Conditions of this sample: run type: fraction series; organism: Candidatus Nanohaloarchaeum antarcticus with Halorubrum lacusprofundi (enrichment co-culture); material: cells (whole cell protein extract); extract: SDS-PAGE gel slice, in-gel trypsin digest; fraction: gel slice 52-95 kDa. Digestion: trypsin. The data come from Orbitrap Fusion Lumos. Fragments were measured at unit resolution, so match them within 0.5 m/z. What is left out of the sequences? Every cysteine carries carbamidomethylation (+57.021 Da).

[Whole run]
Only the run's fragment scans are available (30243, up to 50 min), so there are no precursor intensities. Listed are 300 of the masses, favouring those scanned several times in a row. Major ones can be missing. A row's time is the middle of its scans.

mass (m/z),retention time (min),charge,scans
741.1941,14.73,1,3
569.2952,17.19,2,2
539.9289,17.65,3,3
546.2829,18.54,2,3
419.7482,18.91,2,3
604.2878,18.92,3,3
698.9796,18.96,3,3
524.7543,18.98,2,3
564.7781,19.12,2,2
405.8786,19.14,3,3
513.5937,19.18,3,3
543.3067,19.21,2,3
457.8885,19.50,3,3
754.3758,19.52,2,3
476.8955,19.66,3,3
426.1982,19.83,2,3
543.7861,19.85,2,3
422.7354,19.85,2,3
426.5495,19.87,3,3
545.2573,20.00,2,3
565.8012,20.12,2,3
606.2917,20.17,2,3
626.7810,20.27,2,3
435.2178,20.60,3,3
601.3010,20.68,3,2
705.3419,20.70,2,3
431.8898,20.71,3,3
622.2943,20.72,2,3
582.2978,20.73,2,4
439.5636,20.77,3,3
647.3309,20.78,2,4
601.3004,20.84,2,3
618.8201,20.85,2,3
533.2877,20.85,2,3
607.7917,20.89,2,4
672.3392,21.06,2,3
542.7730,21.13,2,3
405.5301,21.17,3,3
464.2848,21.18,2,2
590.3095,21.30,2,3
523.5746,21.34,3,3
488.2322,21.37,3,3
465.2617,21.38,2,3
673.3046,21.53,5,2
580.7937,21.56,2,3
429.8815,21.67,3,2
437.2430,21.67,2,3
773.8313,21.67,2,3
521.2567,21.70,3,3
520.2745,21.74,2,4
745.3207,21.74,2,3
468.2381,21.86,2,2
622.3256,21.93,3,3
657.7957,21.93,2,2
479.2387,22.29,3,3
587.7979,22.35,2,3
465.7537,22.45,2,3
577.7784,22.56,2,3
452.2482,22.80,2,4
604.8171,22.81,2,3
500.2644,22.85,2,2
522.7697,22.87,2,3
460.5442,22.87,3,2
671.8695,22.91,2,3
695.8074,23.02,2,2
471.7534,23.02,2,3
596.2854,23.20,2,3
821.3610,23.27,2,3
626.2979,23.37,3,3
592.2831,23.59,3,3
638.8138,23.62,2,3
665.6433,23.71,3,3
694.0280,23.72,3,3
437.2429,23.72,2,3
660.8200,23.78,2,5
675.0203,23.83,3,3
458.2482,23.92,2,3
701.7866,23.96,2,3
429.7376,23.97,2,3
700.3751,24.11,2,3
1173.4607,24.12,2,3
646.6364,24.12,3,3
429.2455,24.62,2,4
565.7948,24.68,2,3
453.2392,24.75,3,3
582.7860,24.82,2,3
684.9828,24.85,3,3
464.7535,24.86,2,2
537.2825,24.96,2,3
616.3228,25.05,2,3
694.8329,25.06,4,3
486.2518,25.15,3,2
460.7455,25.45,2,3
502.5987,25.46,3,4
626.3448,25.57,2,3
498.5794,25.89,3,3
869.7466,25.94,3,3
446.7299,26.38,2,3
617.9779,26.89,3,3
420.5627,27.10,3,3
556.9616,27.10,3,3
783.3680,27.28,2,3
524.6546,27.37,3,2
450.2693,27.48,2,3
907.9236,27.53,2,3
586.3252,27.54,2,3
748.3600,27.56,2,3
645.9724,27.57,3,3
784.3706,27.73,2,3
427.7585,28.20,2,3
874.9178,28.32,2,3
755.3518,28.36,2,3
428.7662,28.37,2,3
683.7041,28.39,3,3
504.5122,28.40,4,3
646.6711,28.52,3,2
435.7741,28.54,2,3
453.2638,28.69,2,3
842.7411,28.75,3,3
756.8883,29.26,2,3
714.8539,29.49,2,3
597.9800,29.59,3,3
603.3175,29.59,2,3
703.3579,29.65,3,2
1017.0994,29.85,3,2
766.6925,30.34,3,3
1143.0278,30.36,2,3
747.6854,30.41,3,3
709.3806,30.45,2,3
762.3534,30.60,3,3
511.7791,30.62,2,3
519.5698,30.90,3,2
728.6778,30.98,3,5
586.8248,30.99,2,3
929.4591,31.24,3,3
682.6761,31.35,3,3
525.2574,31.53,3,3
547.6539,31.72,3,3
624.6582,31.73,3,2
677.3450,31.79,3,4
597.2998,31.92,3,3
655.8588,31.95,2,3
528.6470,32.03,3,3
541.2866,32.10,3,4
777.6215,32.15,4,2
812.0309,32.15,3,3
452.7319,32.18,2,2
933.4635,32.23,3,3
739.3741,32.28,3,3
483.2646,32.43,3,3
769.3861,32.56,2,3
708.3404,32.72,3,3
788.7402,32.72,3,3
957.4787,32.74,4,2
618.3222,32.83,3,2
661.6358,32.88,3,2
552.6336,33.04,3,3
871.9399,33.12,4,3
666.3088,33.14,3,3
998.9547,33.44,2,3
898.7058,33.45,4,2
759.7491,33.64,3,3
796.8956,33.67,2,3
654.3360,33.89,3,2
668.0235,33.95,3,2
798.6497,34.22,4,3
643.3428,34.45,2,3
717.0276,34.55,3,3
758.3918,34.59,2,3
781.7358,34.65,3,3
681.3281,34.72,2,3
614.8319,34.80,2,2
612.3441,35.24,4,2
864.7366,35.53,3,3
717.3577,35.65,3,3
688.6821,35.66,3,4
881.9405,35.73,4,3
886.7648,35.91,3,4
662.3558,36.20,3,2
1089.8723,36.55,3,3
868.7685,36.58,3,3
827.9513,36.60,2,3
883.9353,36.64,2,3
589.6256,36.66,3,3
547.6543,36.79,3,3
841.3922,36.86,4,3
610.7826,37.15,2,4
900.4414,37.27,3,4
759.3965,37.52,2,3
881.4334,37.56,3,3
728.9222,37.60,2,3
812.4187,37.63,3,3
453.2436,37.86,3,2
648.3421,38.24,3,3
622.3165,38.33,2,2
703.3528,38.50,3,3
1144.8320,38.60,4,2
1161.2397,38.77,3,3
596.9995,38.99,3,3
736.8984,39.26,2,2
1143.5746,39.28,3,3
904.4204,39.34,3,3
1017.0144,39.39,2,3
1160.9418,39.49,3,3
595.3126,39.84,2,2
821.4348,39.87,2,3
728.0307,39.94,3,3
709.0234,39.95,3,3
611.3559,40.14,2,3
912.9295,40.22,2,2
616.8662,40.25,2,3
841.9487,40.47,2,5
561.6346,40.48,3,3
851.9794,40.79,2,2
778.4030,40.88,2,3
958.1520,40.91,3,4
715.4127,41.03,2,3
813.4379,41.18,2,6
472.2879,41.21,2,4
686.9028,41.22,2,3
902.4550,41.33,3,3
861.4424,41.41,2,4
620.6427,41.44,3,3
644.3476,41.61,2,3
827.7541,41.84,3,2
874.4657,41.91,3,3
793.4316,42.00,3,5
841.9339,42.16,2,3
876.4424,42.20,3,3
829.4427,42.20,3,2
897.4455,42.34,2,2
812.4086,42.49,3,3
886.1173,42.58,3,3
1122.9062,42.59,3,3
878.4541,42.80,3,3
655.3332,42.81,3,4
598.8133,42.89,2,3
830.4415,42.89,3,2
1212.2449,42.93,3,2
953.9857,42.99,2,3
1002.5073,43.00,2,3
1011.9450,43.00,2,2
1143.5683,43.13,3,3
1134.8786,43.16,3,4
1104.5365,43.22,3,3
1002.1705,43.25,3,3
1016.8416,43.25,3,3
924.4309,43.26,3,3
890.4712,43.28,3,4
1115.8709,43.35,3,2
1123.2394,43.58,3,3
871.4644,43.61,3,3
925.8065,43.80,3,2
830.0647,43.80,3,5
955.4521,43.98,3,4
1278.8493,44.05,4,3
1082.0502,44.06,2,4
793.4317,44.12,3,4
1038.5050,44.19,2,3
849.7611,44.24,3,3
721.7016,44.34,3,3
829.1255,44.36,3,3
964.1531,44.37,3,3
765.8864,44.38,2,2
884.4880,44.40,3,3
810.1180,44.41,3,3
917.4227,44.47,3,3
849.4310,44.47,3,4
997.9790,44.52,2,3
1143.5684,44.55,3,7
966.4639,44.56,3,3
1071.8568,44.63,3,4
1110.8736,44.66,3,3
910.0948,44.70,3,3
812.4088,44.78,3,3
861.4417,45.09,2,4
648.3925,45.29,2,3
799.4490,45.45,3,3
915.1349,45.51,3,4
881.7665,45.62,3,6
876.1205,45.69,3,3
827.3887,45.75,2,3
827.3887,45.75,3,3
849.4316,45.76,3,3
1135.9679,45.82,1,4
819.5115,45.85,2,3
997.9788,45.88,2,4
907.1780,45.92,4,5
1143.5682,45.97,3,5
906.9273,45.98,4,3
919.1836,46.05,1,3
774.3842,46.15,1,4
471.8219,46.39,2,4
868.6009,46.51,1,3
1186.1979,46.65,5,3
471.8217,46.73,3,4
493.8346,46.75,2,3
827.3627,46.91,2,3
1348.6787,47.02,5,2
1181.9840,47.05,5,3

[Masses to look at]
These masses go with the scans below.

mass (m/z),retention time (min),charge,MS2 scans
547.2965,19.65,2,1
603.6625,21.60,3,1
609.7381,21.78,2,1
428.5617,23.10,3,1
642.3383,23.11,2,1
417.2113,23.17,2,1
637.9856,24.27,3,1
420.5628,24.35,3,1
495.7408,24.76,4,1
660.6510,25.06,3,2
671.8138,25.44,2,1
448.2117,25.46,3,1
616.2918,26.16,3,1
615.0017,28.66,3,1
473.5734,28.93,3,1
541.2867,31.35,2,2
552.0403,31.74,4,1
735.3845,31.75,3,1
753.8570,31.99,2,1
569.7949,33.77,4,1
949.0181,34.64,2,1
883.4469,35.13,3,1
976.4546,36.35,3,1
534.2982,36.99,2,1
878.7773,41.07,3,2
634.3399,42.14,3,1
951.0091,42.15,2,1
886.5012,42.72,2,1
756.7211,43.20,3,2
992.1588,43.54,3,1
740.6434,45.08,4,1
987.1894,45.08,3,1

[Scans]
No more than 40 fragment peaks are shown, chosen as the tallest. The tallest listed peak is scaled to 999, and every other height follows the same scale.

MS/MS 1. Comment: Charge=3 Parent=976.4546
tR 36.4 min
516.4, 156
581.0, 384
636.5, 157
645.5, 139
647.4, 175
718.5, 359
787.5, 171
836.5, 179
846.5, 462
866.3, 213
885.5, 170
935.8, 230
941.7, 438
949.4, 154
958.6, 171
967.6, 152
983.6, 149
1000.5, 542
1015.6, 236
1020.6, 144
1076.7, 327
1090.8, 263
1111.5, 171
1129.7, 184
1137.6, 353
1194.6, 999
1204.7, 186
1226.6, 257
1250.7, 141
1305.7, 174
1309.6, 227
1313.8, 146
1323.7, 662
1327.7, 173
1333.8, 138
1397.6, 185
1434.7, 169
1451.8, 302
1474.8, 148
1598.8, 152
Shortlist:
1. SGTDMPKPADPETFQEGYQQAMEVIR at M+2 - 90%
Assignments: y4 = 516.4 | y5 = 647.4 | y6 = 718.5 | y7 = 846.5 | b16^2 = 866.3 | b9 = 885.5 | b18-H2O^2 = 967.6 | b10 = 1000.5 | y9 = 1137.6 | y10 = 1194.6 | b12 = 1226.6 | y11-H2O = 1305.7 | b13-H2O = 1309.6 | y11 = 1323.7 | b13 = 1327.7 | y12-NH3 = 1434.7 | y12 = 1451.8 | b14 = 1474.8 | y13 = 1598.8

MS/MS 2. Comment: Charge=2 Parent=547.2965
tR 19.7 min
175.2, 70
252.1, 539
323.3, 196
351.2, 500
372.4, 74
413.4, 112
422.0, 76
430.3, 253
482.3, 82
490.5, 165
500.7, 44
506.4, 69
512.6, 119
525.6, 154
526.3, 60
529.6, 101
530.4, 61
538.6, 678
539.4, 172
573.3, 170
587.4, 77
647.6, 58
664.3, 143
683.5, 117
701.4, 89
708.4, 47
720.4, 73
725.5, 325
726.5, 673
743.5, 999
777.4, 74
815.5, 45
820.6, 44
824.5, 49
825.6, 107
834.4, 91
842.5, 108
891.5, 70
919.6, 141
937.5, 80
Shortlist:
1. GGHVPTDRVR - 99%
Assignments: y1 = 175.2 | b3 = 252.1 | a4 = 323.3 | b4 = 351.2 | y6^2 = 372.4 | y3-NH3 = 413.4 | y7^2 = 422.0 | y3 = 430.3 | y8^2 = 490.5 | precursor-H2O^2 = 538.6 | b7 = 664.3 | y6-NH3 = 726.5 | y6 = 743.5 | b8 = 820.6 | y7-H2O = 824.5 | y7-NH3 = 825.6 | y7 = 842.5 | a9 = 891.5 | b9 = 919.6

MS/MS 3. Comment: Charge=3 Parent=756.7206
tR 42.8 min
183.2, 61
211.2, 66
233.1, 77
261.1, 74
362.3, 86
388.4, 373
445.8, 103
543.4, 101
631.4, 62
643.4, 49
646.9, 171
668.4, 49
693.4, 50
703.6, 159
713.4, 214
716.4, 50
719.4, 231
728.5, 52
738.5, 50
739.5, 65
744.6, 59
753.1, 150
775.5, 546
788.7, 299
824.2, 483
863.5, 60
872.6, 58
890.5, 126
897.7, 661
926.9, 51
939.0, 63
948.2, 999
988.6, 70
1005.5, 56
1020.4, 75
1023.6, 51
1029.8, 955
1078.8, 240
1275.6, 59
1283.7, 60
Shortlist:
1. LPYTFAAVLGMVDDPAFRER - 99%
Assignments: a2 = 183.2 | b2 = 211.2 | y6^2 = 388.4 | y7^2 = 445.8 | y11^2 = 646.9 | b6 = 693.4 | y12^2 = 703.6 | y19^3 = 719.4 | b14-H2O^2 = 738.5 | y13^2 = 753.1 | y6 = 775.5 | y14^2 = 788.7 | y15^2 = 824.2 | b8 = 863.5 | y7-H2O = 872.6 | y7 = 890.5 | y16^2 = 897.7 | y17-H2O^2 = 939.0 | y17^2 = 948.2 | y8-NH3 = 988.6 | y8 = 1005.5 | y18^2 = 1029.8 | y11-NH3 = 1275.6

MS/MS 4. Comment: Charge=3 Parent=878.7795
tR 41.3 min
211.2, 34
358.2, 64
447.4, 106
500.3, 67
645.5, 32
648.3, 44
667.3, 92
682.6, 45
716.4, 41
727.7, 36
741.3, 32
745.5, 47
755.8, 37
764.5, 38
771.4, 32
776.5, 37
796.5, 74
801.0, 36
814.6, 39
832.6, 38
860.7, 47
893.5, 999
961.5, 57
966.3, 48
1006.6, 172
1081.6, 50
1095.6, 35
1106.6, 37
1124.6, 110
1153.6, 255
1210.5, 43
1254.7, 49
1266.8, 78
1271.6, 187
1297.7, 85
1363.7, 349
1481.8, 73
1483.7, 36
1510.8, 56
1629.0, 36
Shortlist:
1. FKDTGVQNAYFPLFIPESYLER - 99%
Assignments: y7^2 = 447.4 | b6 = 648.3 | y5 = 667.3 | y11^2 = 682.6 | b13^2 = 741.3 | y12^2 = 755.8 | b7 = 776.5 | y6 = 796.5 | y7 = 893.5 | b9 = 961.5 | y8 = 1006.6 | b10-H2O = 1106.6 | b10 = 1124.6 | y9 = 1153.6 | b11-NH3 = 1254.7 | y10 = 1266.8 | b11 = 1271.6 | y11 = 1363.7 | b13 = 1481.8 | y12 = 1510.8 | b14 = 1629.0

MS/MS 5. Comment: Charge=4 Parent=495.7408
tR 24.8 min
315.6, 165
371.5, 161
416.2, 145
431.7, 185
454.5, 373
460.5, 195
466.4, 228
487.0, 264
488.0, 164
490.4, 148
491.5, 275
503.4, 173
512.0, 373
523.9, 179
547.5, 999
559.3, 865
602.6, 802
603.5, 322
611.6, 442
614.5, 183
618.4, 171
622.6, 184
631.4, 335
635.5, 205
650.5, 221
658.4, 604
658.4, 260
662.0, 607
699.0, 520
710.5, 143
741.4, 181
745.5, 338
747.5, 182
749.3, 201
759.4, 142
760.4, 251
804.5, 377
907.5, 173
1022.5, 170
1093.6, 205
Shortlist:
1. DGRTEVTQADFEQAREK - 99%
Assignments: y7^2 = 454.5 | precursor-H2O^4 = 491.5 | y4 = 503.4 | y8^2 = 512.0 | y9^2 = 547.5 | b5 = 559.3 | y10^2 = 611.6 | y16^3 = 622.6 | y5 = 631.4 | b6 = 658.4 | y11^2 = 662.0 | b7-H2O = 741.4 | b7 = 759.4 | y6 = 760.4 | y7 = 907.5 | y8 = 1022.5 | y9 = 1093.6

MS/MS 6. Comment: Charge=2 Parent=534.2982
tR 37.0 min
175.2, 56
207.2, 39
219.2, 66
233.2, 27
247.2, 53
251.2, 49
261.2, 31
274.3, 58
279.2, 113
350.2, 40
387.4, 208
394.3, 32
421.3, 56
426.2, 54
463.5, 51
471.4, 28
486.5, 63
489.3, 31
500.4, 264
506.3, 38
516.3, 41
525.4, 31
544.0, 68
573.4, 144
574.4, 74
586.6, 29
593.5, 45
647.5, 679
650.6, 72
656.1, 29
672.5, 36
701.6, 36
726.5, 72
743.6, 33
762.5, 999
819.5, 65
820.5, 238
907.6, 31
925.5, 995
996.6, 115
Shortlist:
1. AAYDFLLVR - 99%
Assignments: y1 = 175.2 | y2 = 274.3 | y3 = 387.4 | b4 = 421.3 | y7^2 = 463.5 | y4 = 500.4 | precursor-H2O^2 = 525.4 | y5 = 647.5 | y6 = 762.5 | y7-H2O = 907.6 | y7 = 925.5 | y8 = 996.6

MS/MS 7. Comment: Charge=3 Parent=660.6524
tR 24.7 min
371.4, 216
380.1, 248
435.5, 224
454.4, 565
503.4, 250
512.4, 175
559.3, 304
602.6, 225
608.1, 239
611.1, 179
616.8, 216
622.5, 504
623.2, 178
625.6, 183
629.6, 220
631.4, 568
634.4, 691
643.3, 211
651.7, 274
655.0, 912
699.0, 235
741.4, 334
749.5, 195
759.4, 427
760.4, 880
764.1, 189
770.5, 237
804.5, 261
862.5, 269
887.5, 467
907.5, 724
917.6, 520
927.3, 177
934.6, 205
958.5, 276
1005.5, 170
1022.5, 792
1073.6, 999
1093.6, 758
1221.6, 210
Same neutral mass as scan 5, at another charge and at about the same time. Shared peaks include that scan's y4, y5, y6, y7, y7^2, y8, y9 and y16^3.
Shortlist:
1. DGRTEVTQADFEQAREK - 99%
Assignments: b8-H2O^2 = 435.5 | y7^2 = 454.4 | y4 = 503.4 | b5 = 559.3 | b11^2 = 611.1 | y16^3 = 622.5 | y5 = 631.4 | precursor-H2O^3 = 655.0 | b7-H2O = 741.4 | b7 = 759.4 | y6 = 760.4 | b8 = 887.5 | y7 = 907.5 | b16^2 = 917.6 | b9 = 958.5 | y8-NH3 = 1005.5 | y8 = 1022.5 | b10 = 1073.6 | y9 = 1093.6 | y10 = 1221.6

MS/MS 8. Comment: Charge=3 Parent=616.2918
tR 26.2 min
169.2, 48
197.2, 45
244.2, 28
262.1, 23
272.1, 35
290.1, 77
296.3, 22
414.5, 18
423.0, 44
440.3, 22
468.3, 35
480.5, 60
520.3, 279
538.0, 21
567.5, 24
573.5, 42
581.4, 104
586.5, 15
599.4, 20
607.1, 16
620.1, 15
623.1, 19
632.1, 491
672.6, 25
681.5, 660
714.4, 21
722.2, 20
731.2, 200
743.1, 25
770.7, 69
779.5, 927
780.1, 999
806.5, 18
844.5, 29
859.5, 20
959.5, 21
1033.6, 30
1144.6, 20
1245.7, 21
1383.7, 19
Shortlist:
1. ECPVVTSDDEELRAAR - 99%
Assignments: a2 = 262.1 | b2-H2O = 272.1 | b2 = 290.1 | y7^2 = 423.0 | b4-H2O = 468.3 | y8^2 = 480.5 | y14^3 = 520.3 | y9^2 = 538.0 | y10^2 = 581.4 | y5 = 586.5 | y11^2 = 632.1 | y12^2 = 681.5 | y13^2 = 731.2 | y14^2 = 779.5 | y7 = 844.5 | y8 = 959.5 | y10-NH3 = 1144.6 | y11-NH3 = 1245.7

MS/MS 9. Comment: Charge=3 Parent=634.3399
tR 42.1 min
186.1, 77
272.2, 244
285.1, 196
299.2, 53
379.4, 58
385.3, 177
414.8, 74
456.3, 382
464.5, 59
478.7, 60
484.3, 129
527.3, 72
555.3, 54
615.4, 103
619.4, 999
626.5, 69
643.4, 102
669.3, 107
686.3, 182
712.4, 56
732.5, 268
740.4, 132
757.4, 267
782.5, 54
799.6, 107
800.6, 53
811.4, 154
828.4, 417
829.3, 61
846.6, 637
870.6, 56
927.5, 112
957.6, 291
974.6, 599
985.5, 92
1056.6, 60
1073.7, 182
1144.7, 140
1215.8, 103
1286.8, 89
Shortlist:
1. NAVQAMAAAVQNLYAIPR - 99%
Assignments: b2 = 186.1 | y2 = 272.2 | b3 = 285.1 | b8^2 = 379.4 | y3 = 385.3 | b9^2 = 414.8 | y4 = 456.3 | b10^2 = 464.5 | b5 = 484.3 | b6 = 615.4 | y5 = 619.4 | b7-NH3 = 669.3 | b7 = 686.3 | y6 = 732.5 | b8-NH3 = 740.4 | b8 = 757.4 | b9-NH3 = 811.4 | b9 = 828.4 | b9 13C = 829.3 | y7 = 846.6 | b10 = 927.5 | y8-NH3 = 957.6 | y8 = 974.6 | y9-NH3 = 1056.6 | y9 = 1073.7 | y10 = 1144.7 | y11 = 1215.8 | y12 = 1286.8

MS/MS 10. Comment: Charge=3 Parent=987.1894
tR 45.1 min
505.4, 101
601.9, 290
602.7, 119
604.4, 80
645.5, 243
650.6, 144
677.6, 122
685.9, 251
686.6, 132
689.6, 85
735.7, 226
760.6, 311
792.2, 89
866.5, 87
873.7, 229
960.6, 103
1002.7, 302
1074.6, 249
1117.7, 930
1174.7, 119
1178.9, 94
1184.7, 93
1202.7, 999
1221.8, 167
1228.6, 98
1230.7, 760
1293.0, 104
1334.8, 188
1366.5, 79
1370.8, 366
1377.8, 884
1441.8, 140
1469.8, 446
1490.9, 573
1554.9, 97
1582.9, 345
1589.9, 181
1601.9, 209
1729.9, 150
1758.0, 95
Shortlist:
1. DLFEVARENQPAVLFIDEIDAIASKR - 99%
Assignments: b4 = 505.4 | b10^2 = 601.9 | b5 = 604.4 | y6 = 645.5 | b11^2 = 650.6 | b12^2 = 685.9 | y12^2 = 689.6 | b13^2 = 735.7 | y7 = 760.6 | b14^2 = 792.2 | y8 = 873.7 | b8 = 960.6 | y9 = 1002.7 | b9 = 1074.6 | y10 = 1117.7 | a10 = 1174.7 | y21^2 = 1178.9 | b10-H2O or b21-H2O^2 = 1184.7 | b10 = 1202.7 | y22^2 = 1228.6 | y11 = 1230.7 | y23^2 = 1293.0 | y24^2 = 1366.5 | b12 = 1370.8 | y12 = 1377.8 | b13 = 1469.8 | y13 = 1490.9 | b14 = 1582.9 | y14 = 1589.9 | b15 = 1729.9 | y16 = 1758.0

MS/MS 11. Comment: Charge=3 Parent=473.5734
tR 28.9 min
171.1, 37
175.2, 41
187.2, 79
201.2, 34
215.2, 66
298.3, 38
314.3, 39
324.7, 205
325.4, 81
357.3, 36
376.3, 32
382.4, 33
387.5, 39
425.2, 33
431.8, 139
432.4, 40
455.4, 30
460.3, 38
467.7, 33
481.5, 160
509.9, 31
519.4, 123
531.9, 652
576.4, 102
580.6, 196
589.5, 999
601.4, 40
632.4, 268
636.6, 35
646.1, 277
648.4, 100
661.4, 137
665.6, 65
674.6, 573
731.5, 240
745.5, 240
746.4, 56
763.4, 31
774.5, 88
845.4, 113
Shortlist:
1. AGLDTVVDGEMRR - 99%
Assignments: y1 = 175.2 | y5^2 = 324.7 | b4 = 357.3 | y6^2 = 382.4 | y7^2 = 431.8 | precursor-H2O^3 = 467.7 | y8^2 = 481.5 | y9^2 = 531.9 | y10-H2O^2 = 580.6 | y10^2 = 589.5 | y11^2 = 646.1 | y5 = 648.4 | y12^2 = 674.6 | y6 = 763.4 | y7-NH3 = 845.4

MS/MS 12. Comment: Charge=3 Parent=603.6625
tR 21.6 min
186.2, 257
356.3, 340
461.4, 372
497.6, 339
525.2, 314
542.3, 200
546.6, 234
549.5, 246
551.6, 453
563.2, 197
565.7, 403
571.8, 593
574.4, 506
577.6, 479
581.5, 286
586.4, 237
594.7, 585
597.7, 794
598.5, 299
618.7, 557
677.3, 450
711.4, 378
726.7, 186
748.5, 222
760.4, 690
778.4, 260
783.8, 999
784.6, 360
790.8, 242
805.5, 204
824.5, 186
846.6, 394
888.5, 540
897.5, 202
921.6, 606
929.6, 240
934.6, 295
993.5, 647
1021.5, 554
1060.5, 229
Shortlist:
1. RTTQSGEKPLHALQSR - 90%
Assignments: y6^2 = 356.3 | y8^2 = 461.4 | y9^2 = 525.2 | y5 or b5 = 574.4 | precursor-H2O^3 = 597.7 | y11^2 or b11^2 = 618.7 | y6 = 711.4 | b7 = 760.4 | y7 = 824.5 | b8 = 888.5 | y8 = 921.6

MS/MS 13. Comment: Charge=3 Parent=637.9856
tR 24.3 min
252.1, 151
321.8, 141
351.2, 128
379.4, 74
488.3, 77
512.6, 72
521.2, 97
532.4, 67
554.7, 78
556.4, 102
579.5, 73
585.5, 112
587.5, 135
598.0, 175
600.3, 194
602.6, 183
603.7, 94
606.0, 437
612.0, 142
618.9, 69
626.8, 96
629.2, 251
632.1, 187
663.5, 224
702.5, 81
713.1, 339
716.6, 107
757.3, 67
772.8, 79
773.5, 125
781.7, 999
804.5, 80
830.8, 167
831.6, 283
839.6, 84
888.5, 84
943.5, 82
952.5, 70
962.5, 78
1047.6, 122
Shortlist:
1. GGHVHVDVAAPDDDRVPR - 99%
Assignments: b3 = 252.1 | y5^2 = 321.8 | b4 = 351.2 | y6^2 = 379.4 | b5 = 488.3 | y9^2 or b11^2 = 521.2 | y15^3 = 554.7 | y10^2 = 556.4 | b6 = 587.5 | y16^3 = 600.3 | y11^2 = 606.0 | b13-H2O^2 = 626.8 | precursor-H2O^3 = 632.1 | y12^2 = 663.5 | b7 = 702.5 | y13^2 = 713.1 | y6 = 757.3 | y14^2 = 781.7 | y15^2 = 830.8 | b10 = 943.5 | y8-NH3 = 952.5

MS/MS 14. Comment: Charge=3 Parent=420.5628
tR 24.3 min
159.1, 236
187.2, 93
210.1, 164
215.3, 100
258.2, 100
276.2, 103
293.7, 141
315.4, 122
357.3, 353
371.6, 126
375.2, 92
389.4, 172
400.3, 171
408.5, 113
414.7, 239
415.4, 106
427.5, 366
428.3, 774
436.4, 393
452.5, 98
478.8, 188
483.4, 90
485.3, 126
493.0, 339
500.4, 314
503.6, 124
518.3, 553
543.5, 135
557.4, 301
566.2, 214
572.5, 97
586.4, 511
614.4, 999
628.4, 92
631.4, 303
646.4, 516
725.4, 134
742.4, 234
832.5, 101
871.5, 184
Shortlist:
1. RAEAWKELEK - 99%
Assignments: imm. W = 159.1 | y2-H2O = 258.2 | y2 = 276.2 | b3 = 357.3 | y3 = 389.4 | a4 = 400.3 | precursor-H2O^3 = 414.7 | b7-H2O^2 = 427.5 | b4 = 428.3 | b7^2 = 436.4 | y7^2 = 452.5 | b8^2 = 493.0 | y4-H2O = 500.4 | y4 = 518.3 | y9-H2O^2 = 543.5 | b9^2 = 557.4 | b5 = 614.4 | y5-H2O = 628.4 | y5 = 646.4 | b6-NH3 = 725.4 | b6 = 742.4 | y6 = 832.5 | b7 = 871.5

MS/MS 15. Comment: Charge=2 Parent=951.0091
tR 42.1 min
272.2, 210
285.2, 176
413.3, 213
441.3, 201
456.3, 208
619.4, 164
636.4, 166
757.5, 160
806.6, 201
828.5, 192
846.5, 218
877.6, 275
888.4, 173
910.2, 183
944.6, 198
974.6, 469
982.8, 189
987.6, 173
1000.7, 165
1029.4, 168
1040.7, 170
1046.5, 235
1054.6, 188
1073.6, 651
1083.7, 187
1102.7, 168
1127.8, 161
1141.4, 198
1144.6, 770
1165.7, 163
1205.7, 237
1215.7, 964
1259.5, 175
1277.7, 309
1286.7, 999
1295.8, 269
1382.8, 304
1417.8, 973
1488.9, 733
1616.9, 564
The same neutral mass as scan 9, in a different charge state and at about the same time. Recurring here: that scan's y4, y5, y7, y8, y9, y10, y11 and y12.
Shortlist:
1. NAVQAMAAAVQNLYAIPR - 99%
Assignments: y2 = 272.2 | b3 = 285.2 | b4 = 413.3 | y4 = 456.3 | y5 = 619.4 | b8 = 757.5 | b9 = 828.5 | y7 = 846.5 | y8 = 974.6 | y9 = 1073.6 | y10-NH3 = 1127.8 | y10 = 1144.6 | y11 = 1215.7 | y12 = 1286.7 | y13 = 1417.8 | y14 = 1488.9 | y15 = 1616.9

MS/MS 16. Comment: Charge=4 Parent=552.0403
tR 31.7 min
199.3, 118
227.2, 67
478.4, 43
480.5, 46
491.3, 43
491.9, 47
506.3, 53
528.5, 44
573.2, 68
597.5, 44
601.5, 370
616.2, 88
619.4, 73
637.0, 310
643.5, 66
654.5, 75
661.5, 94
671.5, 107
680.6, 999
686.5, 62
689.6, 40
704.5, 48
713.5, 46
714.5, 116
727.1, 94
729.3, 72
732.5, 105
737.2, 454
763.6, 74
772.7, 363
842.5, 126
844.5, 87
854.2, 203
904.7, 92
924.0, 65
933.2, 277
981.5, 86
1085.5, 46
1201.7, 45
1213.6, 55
Shortlist:
1. ILLGTYALSAGYHDKYYQK at M+1 - 99%
Assignments: a2 = 199.3 | b2 = 227.2 | y7^2 = 491.3 | y9^2 or y4 = 601.5 | y10^2 = 637.0 | b6-H2O = 643.5 | b6 = 661.5 | y11-H2O^2 = 671.5 | y11^2 = 680.6 | a7 = 704.5 | b7-H2O = 714.5 | b7 = 732.5 | y12^2 = 737.2 | y13-H2O^2 = 763.6 | y13^2 = 772.7 | y6 = 844.5 | y14^2 = 854.2 | y15^2 = 904.7 | y16-H2O^2 = 924.0 | y16^2 = 933.2 | y7 = 981.5 | y9 = 1201.7

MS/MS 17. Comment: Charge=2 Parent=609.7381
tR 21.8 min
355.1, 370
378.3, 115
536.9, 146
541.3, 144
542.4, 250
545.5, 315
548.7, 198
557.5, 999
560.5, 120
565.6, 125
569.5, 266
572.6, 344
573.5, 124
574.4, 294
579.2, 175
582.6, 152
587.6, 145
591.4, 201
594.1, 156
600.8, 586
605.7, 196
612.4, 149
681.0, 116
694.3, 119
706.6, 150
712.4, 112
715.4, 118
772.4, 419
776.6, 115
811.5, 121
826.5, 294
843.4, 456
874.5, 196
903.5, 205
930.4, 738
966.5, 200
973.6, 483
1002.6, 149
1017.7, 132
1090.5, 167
Shortlist:
1. GACSACAYACK - 99%
Assignments: y3 = 378.3 | y4 = 541.3 | precursor-H2O^2 = 600.8 | y5 = 612.4 | y6 = 772.4 | y7 = 843.4 | y8 = 930.4 | y9 = 1090.5

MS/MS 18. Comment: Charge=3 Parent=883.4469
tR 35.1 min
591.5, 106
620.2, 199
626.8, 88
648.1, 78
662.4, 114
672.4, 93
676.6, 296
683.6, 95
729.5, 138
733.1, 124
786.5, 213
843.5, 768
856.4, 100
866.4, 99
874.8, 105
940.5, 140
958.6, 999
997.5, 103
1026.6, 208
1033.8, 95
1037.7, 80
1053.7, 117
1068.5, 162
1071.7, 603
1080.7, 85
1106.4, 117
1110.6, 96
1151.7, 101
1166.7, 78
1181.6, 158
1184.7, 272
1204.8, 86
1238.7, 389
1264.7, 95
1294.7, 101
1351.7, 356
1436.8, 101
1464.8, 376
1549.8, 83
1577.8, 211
Shortlist:
1. AVAGEDDRPDPDLLLIDGGGGQLGAAR - 99%
Assignments: b12^2 = 620.2 | y7 = 672.4 | b13^2 = 676.6 | y8 = 729.5 | b14^2 = 733.1 | y9 = 786.5 | y10 = 843.5 | y11-H2O = 940.5 | y11 = 958.6 | b10 = 1026.6 | y21^2 = 1053.7 | y12 = 1071.7 | y13 = 1184.7 | b12 = 1238.7 | b13 = 1351.7 | b14 = 1464.8 | b15 = 1577.8

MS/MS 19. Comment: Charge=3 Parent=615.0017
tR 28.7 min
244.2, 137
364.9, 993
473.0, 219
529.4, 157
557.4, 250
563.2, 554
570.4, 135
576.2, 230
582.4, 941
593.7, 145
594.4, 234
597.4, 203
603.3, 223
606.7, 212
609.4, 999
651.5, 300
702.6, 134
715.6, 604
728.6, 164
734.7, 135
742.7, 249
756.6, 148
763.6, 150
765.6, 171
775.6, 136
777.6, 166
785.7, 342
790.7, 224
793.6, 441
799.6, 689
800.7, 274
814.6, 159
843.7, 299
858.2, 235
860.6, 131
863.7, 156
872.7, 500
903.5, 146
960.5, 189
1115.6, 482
Shortlist: none found

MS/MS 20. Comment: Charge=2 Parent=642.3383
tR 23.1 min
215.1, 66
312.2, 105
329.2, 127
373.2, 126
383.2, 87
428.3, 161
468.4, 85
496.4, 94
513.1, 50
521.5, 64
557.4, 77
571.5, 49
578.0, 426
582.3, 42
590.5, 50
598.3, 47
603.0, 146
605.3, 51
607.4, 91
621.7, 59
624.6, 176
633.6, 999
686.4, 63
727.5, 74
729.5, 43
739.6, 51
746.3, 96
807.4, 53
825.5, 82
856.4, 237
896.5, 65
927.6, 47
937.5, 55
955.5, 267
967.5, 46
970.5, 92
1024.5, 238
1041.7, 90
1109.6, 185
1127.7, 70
Shortlist:
1. EIGAAREEVPGR - 99%
Assignments: y3-NH3 = 312.2 | y3 = 329.2 | y4 = 428.3 | y10^2 = 521.5 | y5 = 557.4 | y11^2 = 578.0 | b6 = 598.3 | precursor-H2O^2 = 633.6 | y6 = 686.4 | b7 = 727.5 | y7-NH3 = 825.5 | b8 = 856.4 | y8-NH3 = 896.5 | a9 = 927.6 | b9-H2O = 937.5 | b9 = 955.5 | y9-NH3 = 967.5 | y10-NH3 = 1024.5 | y10 = 1041.7 | b11 = 1109.6

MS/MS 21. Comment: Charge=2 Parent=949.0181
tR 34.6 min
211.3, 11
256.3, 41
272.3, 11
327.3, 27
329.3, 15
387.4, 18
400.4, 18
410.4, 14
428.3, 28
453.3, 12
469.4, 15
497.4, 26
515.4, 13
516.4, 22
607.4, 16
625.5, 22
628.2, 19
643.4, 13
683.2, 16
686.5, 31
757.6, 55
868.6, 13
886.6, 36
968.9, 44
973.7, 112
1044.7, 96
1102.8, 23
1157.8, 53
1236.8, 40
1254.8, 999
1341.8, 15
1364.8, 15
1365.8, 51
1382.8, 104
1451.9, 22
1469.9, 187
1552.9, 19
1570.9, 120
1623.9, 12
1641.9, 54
Shortlist:
1. GVVATSQPLASEAGIEVLR - 90%
Assignments: b3 = 256.3 | b4 = 327.3 | y3 = 387.4 | b5-H2O = 410.4 | b5 = 428.3 | b6-H2O = 497.4 | b6 = 515.4 | y4 = 516.4 | b7-H2O = 625.5 | b7 = 643.4 | y6 = 686.5 | y7 = 757.6 | y8-H2O = 868.6 | y8 = 886.6 | y9 = 973.7 | y10 = 1044.7 | y11 = 1157.8 | y12-H2O = 1236.8 | y12 = 1254.8 | y13-NH3 = 1365.8 | y13 = 1382.8 | y14-H2O = 1451.9 | y14 = 1469.9 | y15-H2O = 1552.9 | y15 = 1570.9 | y16 = 1641.9

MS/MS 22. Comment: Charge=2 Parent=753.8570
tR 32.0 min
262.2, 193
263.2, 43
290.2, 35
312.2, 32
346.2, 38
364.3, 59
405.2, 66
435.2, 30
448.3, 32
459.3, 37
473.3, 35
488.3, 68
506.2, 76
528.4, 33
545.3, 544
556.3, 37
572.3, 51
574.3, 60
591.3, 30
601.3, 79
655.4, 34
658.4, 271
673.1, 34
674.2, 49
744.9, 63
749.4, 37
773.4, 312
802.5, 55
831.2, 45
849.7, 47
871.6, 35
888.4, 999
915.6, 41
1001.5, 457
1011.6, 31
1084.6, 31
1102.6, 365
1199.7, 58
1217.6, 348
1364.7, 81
Shortlist:
1. AAFDTIDDLPADSR - 99%
Assignments: y2 or a3 = 262.2 | b3 = 290.2 | b4 = 405.2 | y4 = 448.3 | b5-H2O = 488.3 | b5 = 506.2 | y5-NH3 = 528.4 | y5 = 545.3 | a6 = 591.3 | b6-H2O = 601.3 | y6 = 658.4 | precursor-H2O^2 = 744.9 | y7 = 773.4 | y8-NH3 = 871.6 | y8 = 888.4 | y9 = 1001.5 | y10-H2O = 1084.6 | y10 = 1102.6 | y11-H2O = 1199.7 | y11 = 1217.6 | y12 = 1364.7

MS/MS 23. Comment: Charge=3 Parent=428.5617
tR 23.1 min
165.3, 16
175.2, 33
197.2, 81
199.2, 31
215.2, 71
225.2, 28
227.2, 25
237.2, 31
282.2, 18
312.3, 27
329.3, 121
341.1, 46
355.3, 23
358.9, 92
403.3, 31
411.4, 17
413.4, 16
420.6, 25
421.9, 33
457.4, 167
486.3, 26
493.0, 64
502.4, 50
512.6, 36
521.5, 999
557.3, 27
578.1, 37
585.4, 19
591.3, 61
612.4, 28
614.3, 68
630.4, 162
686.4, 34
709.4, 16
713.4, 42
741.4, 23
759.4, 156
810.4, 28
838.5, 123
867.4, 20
The same neutral mass as scan 20, at another charge and at about the same time. The peaks in common include that scan's y3, y5, y6, y10^2 and y11^2.
Shortlist:
1. EIGAAREEVPGR - 99%
Assignments: y1 = 175.2 | b2-H2O = 225.2 | y3-NH3 = 312.3 | y3 = 329.3 | y7^2 = 421.9 | y8^2 = 457.4 | y9^2 = 493.0 | y10^2 = 521.5 | y5 = 557.3 | y11^2 = 578.1 | y6 = 686.4 | b8-H2O = 838.5

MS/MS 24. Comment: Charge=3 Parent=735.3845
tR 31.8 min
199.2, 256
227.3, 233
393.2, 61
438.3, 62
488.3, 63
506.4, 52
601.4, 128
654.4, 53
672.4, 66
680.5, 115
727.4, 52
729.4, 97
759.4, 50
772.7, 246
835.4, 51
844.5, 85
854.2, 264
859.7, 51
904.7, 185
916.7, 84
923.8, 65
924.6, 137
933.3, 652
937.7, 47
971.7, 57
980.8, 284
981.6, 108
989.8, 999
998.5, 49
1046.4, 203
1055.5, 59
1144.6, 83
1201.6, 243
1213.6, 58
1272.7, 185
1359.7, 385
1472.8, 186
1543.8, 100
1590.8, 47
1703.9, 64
Shortlist:
1. ILLGTYALSAGYHDKYYQK - 99%
Assignments: a2 = 199.2 | b2 = 227.3 | y3 = 438.3 | y4 or y9^2 = 601.4 | y11^2 = 680.5 | y5 = 729.4 | y13^2 = 772.7 | y6 = 844.5 | y14^2 = 854.2 | y15^2 = 904.7 | y16^2 = 933.3 | y17-H2O^2 = 980.8 | y17^2 = 989.8 | y18^2 = 1046.4 | y8 = 1144.6 | y9 = 1201.6 | y10 = 1272.7 | y11 = 1359.7 | y12 = 1472.8 | y13 = 1543.8

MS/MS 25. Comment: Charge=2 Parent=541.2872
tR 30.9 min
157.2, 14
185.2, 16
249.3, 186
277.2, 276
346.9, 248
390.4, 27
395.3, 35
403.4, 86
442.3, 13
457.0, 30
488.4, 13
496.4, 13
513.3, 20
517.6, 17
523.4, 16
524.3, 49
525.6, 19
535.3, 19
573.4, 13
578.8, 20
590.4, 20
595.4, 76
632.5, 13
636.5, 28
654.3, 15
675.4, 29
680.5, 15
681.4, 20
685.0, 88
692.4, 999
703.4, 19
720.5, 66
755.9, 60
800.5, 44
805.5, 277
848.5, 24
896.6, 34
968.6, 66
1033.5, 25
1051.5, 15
Shortlist:
1. LYLPAEYGR - 99%
Assignments: a2 = 249.3 | b2 = 277.2 | y6^2 = 346.9 | b3 = 390.4 | y3 = 395.3 | y7^2 = 403.4 | y4 = 524.3 | y5 = 595.4 | y6-NH3 = 675.4 | y6 = 692.4 | y7 = 805.5 | y8 = 968.6

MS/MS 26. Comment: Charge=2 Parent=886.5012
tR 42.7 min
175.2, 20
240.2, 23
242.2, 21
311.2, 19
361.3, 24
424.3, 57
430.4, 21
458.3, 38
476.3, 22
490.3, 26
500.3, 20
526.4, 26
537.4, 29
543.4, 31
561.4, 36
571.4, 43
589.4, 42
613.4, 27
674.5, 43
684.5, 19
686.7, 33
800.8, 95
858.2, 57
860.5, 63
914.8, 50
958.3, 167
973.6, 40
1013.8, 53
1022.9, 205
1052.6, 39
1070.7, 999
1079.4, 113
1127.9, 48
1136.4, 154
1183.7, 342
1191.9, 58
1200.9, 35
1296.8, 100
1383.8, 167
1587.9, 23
Shortlist:
1. LAGFSILPIGEAISIDR - 99%
Assignments: y1 = 175.2 | b3 = 242.2 | a4 = 361.3 | b5-H2O = 458.3 | b5 = 476.3 | y4 = 490.3 | a6 = 561.4 | b6-H2O = 571.4 | b6 = 589.4 | b7-H2O = 684.5 | y8 = 860.5 | y9 = 973.6 | y10-H2O = 1052.6 | y10 = 1070.7 | y11 = 1183.7 | y12 = 1296.8 | y13 = 1383.8 | y15 = 1587.9

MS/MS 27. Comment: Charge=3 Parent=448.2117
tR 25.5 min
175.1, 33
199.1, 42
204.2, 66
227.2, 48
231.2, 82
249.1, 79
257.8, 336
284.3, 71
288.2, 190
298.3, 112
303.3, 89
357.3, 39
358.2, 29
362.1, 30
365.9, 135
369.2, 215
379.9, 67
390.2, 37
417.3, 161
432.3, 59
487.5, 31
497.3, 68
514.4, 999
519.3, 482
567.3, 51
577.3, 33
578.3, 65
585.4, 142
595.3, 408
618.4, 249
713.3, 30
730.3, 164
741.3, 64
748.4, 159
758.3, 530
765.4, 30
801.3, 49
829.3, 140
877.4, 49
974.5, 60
Shortlist:
1. CAHPEYAPELR - 99%
Assignments: y1 = 175.1 | a2 = 204.2 | y4^2 = 257.8 | y5-H2O^2 = 284.3 | y2 = 288.2 | b5^2 = 298.3 | b3 = 369.2 | b6^2 = 379.9 | y3 = 417.3 | y4-NH3 = 497.3 | y4 = 514.4 | b9-H2O^2 = 519.3 | b5-H2O = 577.3 | y5 = 585.4 | b5 = 595.3 | a6 or y6-H2O = 730.3 | y6 = 748.4 | b6 = 758.3 | b7 = 829.3 | y7 = 877.4 | y8 = 974.5

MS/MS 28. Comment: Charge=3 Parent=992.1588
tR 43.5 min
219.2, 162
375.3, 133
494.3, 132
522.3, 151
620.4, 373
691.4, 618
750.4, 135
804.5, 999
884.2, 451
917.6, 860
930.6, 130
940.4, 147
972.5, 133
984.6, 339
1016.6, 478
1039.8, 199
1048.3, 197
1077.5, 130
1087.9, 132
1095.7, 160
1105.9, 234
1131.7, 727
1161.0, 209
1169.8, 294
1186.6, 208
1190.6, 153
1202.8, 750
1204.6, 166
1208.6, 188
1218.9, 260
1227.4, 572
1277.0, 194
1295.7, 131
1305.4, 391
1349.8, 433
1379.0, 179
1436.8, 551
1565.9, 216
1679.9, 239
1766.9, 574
Shortlist:
1. FAFGVDQDQSISNESFADVILASMVKR - 99%
Assignments: b2 = 219.2 | a5 = 494.3 | b5 = 522.3 | y5 = 620.4 | y6 = 691.4 | y7 = 804.5 | y16^2 = 884.2 | y8 = 917.6 | y17^2 = 940.4 | y9 = 1016.6 | y19^2 = 1048.3 | b10-H2O = 1077.5 | y20^2 = 1105.9 | y10 = 1131.7 | y21^2 = 1169.8 | b11-H2O = 1190.6 | y11 = 1202.8 | b11 = 1208.6 | y22^2 = 1227.4 | y23^2 = 1277.0 | b12 = 1295.7 | y24^2 = 1305.4 | y12 = 1349.8 | y25^2 = 1379.0 | y13 = 1436.8 | y14 = 1565.9 | y15 = 1679.9 | y16 = 1766.9

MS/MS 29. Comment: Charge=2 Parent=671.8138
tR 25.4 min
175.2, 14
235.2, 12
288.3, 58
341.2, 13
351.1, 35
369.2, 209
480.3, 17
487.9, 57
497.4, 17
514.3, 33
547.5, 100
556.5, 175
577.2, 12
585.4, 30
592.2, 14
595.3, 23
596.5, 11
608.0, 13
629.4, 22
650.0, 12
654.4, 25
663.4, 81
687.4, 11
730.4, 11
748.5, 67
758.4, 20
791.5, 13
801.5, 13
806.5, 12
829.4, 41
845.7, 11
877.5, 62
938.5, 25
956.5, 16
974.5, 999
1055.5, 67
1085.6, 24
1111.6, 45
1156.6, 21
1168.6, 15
Same neutral mass as scan 27, in a different charge state and at about the same time. Shared peaks include that scan's b7, y1, y2, y4, y5, y6, y7 and y8.
Shortlist:
1. CAHPEYAPELR - 99%
Assignments: y1 = 175.2 | y2 = 288.3 | a3 = 341.2 | b3-H2O = 351.1 | b3 = 369.2 | y8^2 = 487.9 | y4 = 514.3 | y9-H2O^2 = 547.5 | y9^2 = 556.5 | y5 = 585.4 | b5 = 595.3 | b5 13C = 596.5 | y6 = 748.5 | b6 = 758.4 | b7 = 829.4 | y7 = 877.5 | y8-H2O = 956.5 | y8 = 974.5 | b9 = 1055.5 | y9 = 1111.6 | b10 = 1168.6

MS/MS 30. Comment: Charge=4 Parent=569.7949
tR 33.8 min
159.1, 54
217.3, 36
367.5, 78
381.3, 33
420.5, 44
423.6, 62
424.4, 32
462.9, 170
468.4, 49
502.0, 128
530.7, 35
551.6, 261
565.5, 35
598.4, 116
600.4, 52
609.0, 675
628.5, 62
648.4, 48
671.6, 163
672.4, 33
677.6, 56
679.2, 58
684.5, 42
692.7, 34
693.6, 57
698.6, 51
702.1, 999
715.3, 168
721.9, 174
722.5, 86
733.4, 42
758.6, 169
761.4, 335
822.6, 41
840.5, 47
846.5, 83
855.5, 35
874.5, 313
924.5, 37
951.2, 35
Shortlist:
1. IQRAEYLWDVYHELRER - 99%
Assignments: imm. W = 159.1 | y7^2 = 502.0 | y8^2 = 551.6 | precursor-H2O^4 = 565.5 | b5 = 598.4 | y9^2 = 609.0 | y5-H2O = 684.5 | y10^2 = 702.1 | y16^3 = 721.9 | a6 = 733.4 | y11^2 = 758.6 | b6 = 761.4 | a7 = 846.5 | b7 = 874.5

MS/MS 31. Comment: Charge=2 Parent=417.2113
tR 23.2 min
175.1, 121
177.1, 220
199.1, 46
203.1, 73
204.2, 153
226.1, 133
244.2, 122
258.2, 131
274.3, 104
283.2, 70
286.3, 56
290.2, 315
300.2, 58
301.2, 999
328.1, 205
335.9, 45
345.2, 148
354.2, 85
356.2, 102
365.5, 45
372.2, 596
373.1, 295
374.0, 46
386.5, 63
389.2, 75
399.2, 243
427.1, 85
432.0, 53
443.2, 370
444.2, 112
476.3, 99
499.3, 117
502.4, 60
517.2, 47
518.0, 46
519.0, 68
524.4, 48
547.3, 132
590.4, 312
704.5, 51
Shortlist:
1. ENFAAPGK - 99%
Assignments: y2 = 204.2 | b2-H2O = 226.1 | b2 = 244.2 | y3-H2O = 283.2 | y3 = 301.2 | y4-H2O = 354.2 | y4 = 372.2 | y5 = 443.2 | y6 = 590.4 | y7 = 704.5

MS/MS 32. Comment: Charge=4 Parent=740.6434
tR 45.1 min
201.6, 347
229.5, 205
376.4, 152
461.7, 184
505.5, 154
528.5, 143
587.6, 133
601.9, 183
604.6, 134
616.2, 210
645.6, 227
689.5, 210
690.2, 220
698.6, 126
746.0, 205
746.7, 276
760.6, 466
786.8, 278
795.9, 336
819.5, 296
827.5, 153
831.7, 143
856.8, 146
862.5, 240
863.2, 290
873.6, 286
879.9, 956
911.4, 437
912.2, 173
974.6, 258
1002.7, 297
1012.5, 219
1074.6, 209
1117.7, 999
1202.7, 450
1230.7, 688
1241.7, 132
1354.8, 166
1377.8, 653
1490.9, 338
Same neutral mass as scan 10, in a different charge state and at about the same time. Shared peaks include that scan's y7, y8, y9, y10, y11, y12, y12^2 and y13.
Shortlist:
1. DLFEVARENQPAVLFIDEIDAIASKR - 99%
Assignments: b3 = 376.4 | b10^2 = 601.9 | y11^2 = 616.2 | y6 = 645.6 | y12^2 = 689.5 | y13^2 = 746.0 | y7 = 760.6 | y14^2 = 795.9 | y22^3 = 819.5 | y23^3 = 862.5 | y8 = 873.6 | y16^2 = 879.9 | y24^3 = 911.4 | y9 = 1002.7 | b9 = 1074.6 | y10 = 1117.7 | b10 = 1202.7 | y11 = 1230.7 | y12 = 1377.8 | y13 = 1490.9

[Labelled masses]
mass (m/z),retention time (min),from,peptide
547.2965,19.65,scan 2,GGHVPTDRVR
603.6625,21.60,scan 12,RTTQSGEKPLHALQSR
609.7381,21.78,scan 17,GACSACAYACK
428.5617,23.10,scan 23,EIGAAREEVPGR
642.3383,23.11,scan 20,EIGAAREEVPGR
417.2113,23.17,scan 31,ENFAAPGK
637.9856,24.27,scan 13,GGHVHVDVAAPDDDRVPR
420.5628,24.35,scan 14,RAEAWKELEK
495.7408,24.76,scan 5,DGRTEVTQADFEQAREK
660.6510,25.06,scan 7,DGRTEVTQADFEQAREK
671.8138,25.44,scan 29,CAHPEYAPELR
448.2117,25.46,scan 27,CAHPEYAPELR
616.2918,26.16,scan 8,ECPVVTSDDEELRAAR
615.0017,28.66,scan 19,unknown
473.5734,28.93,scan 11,AGLDTVVDGEMRR
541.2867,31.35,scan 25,LYLPAEYGR
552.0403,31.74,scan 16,ILLGTYALSAGYHDKYYQK at M+1
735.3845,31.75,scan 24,ILLGTYALSAGYHDKYYQK
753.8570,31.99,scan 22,AAFDTIDDLPADSR
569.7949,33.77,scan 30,IQRAEYLWDVYHELRER
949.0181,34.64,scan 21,GVVATSQPLASEAGIEVLR
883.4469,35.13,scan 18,AVAGEDDRPDPDLLLIDGGGGQLGAAR
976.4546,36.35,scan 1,SGTDMPKPADPETFQEGYQQAMEVIR at M+2
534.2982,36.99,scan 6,AAYDFLLVR
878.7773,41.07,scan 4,FKDTGVQNAYFPLFIPESYLER
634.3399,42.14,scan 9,NAVQAMAAAVQNLYAIPR
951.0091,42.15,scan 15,NAVQAMAAAVQNLYAIPR
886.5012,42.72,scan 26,LAGFSILPIGEAISIDR
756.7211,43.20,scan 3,LPYTFAAVLGMVDDPAFRER
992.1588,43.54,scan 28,FAFGVDQDQSISNESFADVILASMVKR
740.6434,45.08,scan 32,DLFEVARENQPAVLFIDEIDAIASKR
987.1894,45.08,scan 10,DLFEVARENQPAVLFIDEIDAIASKR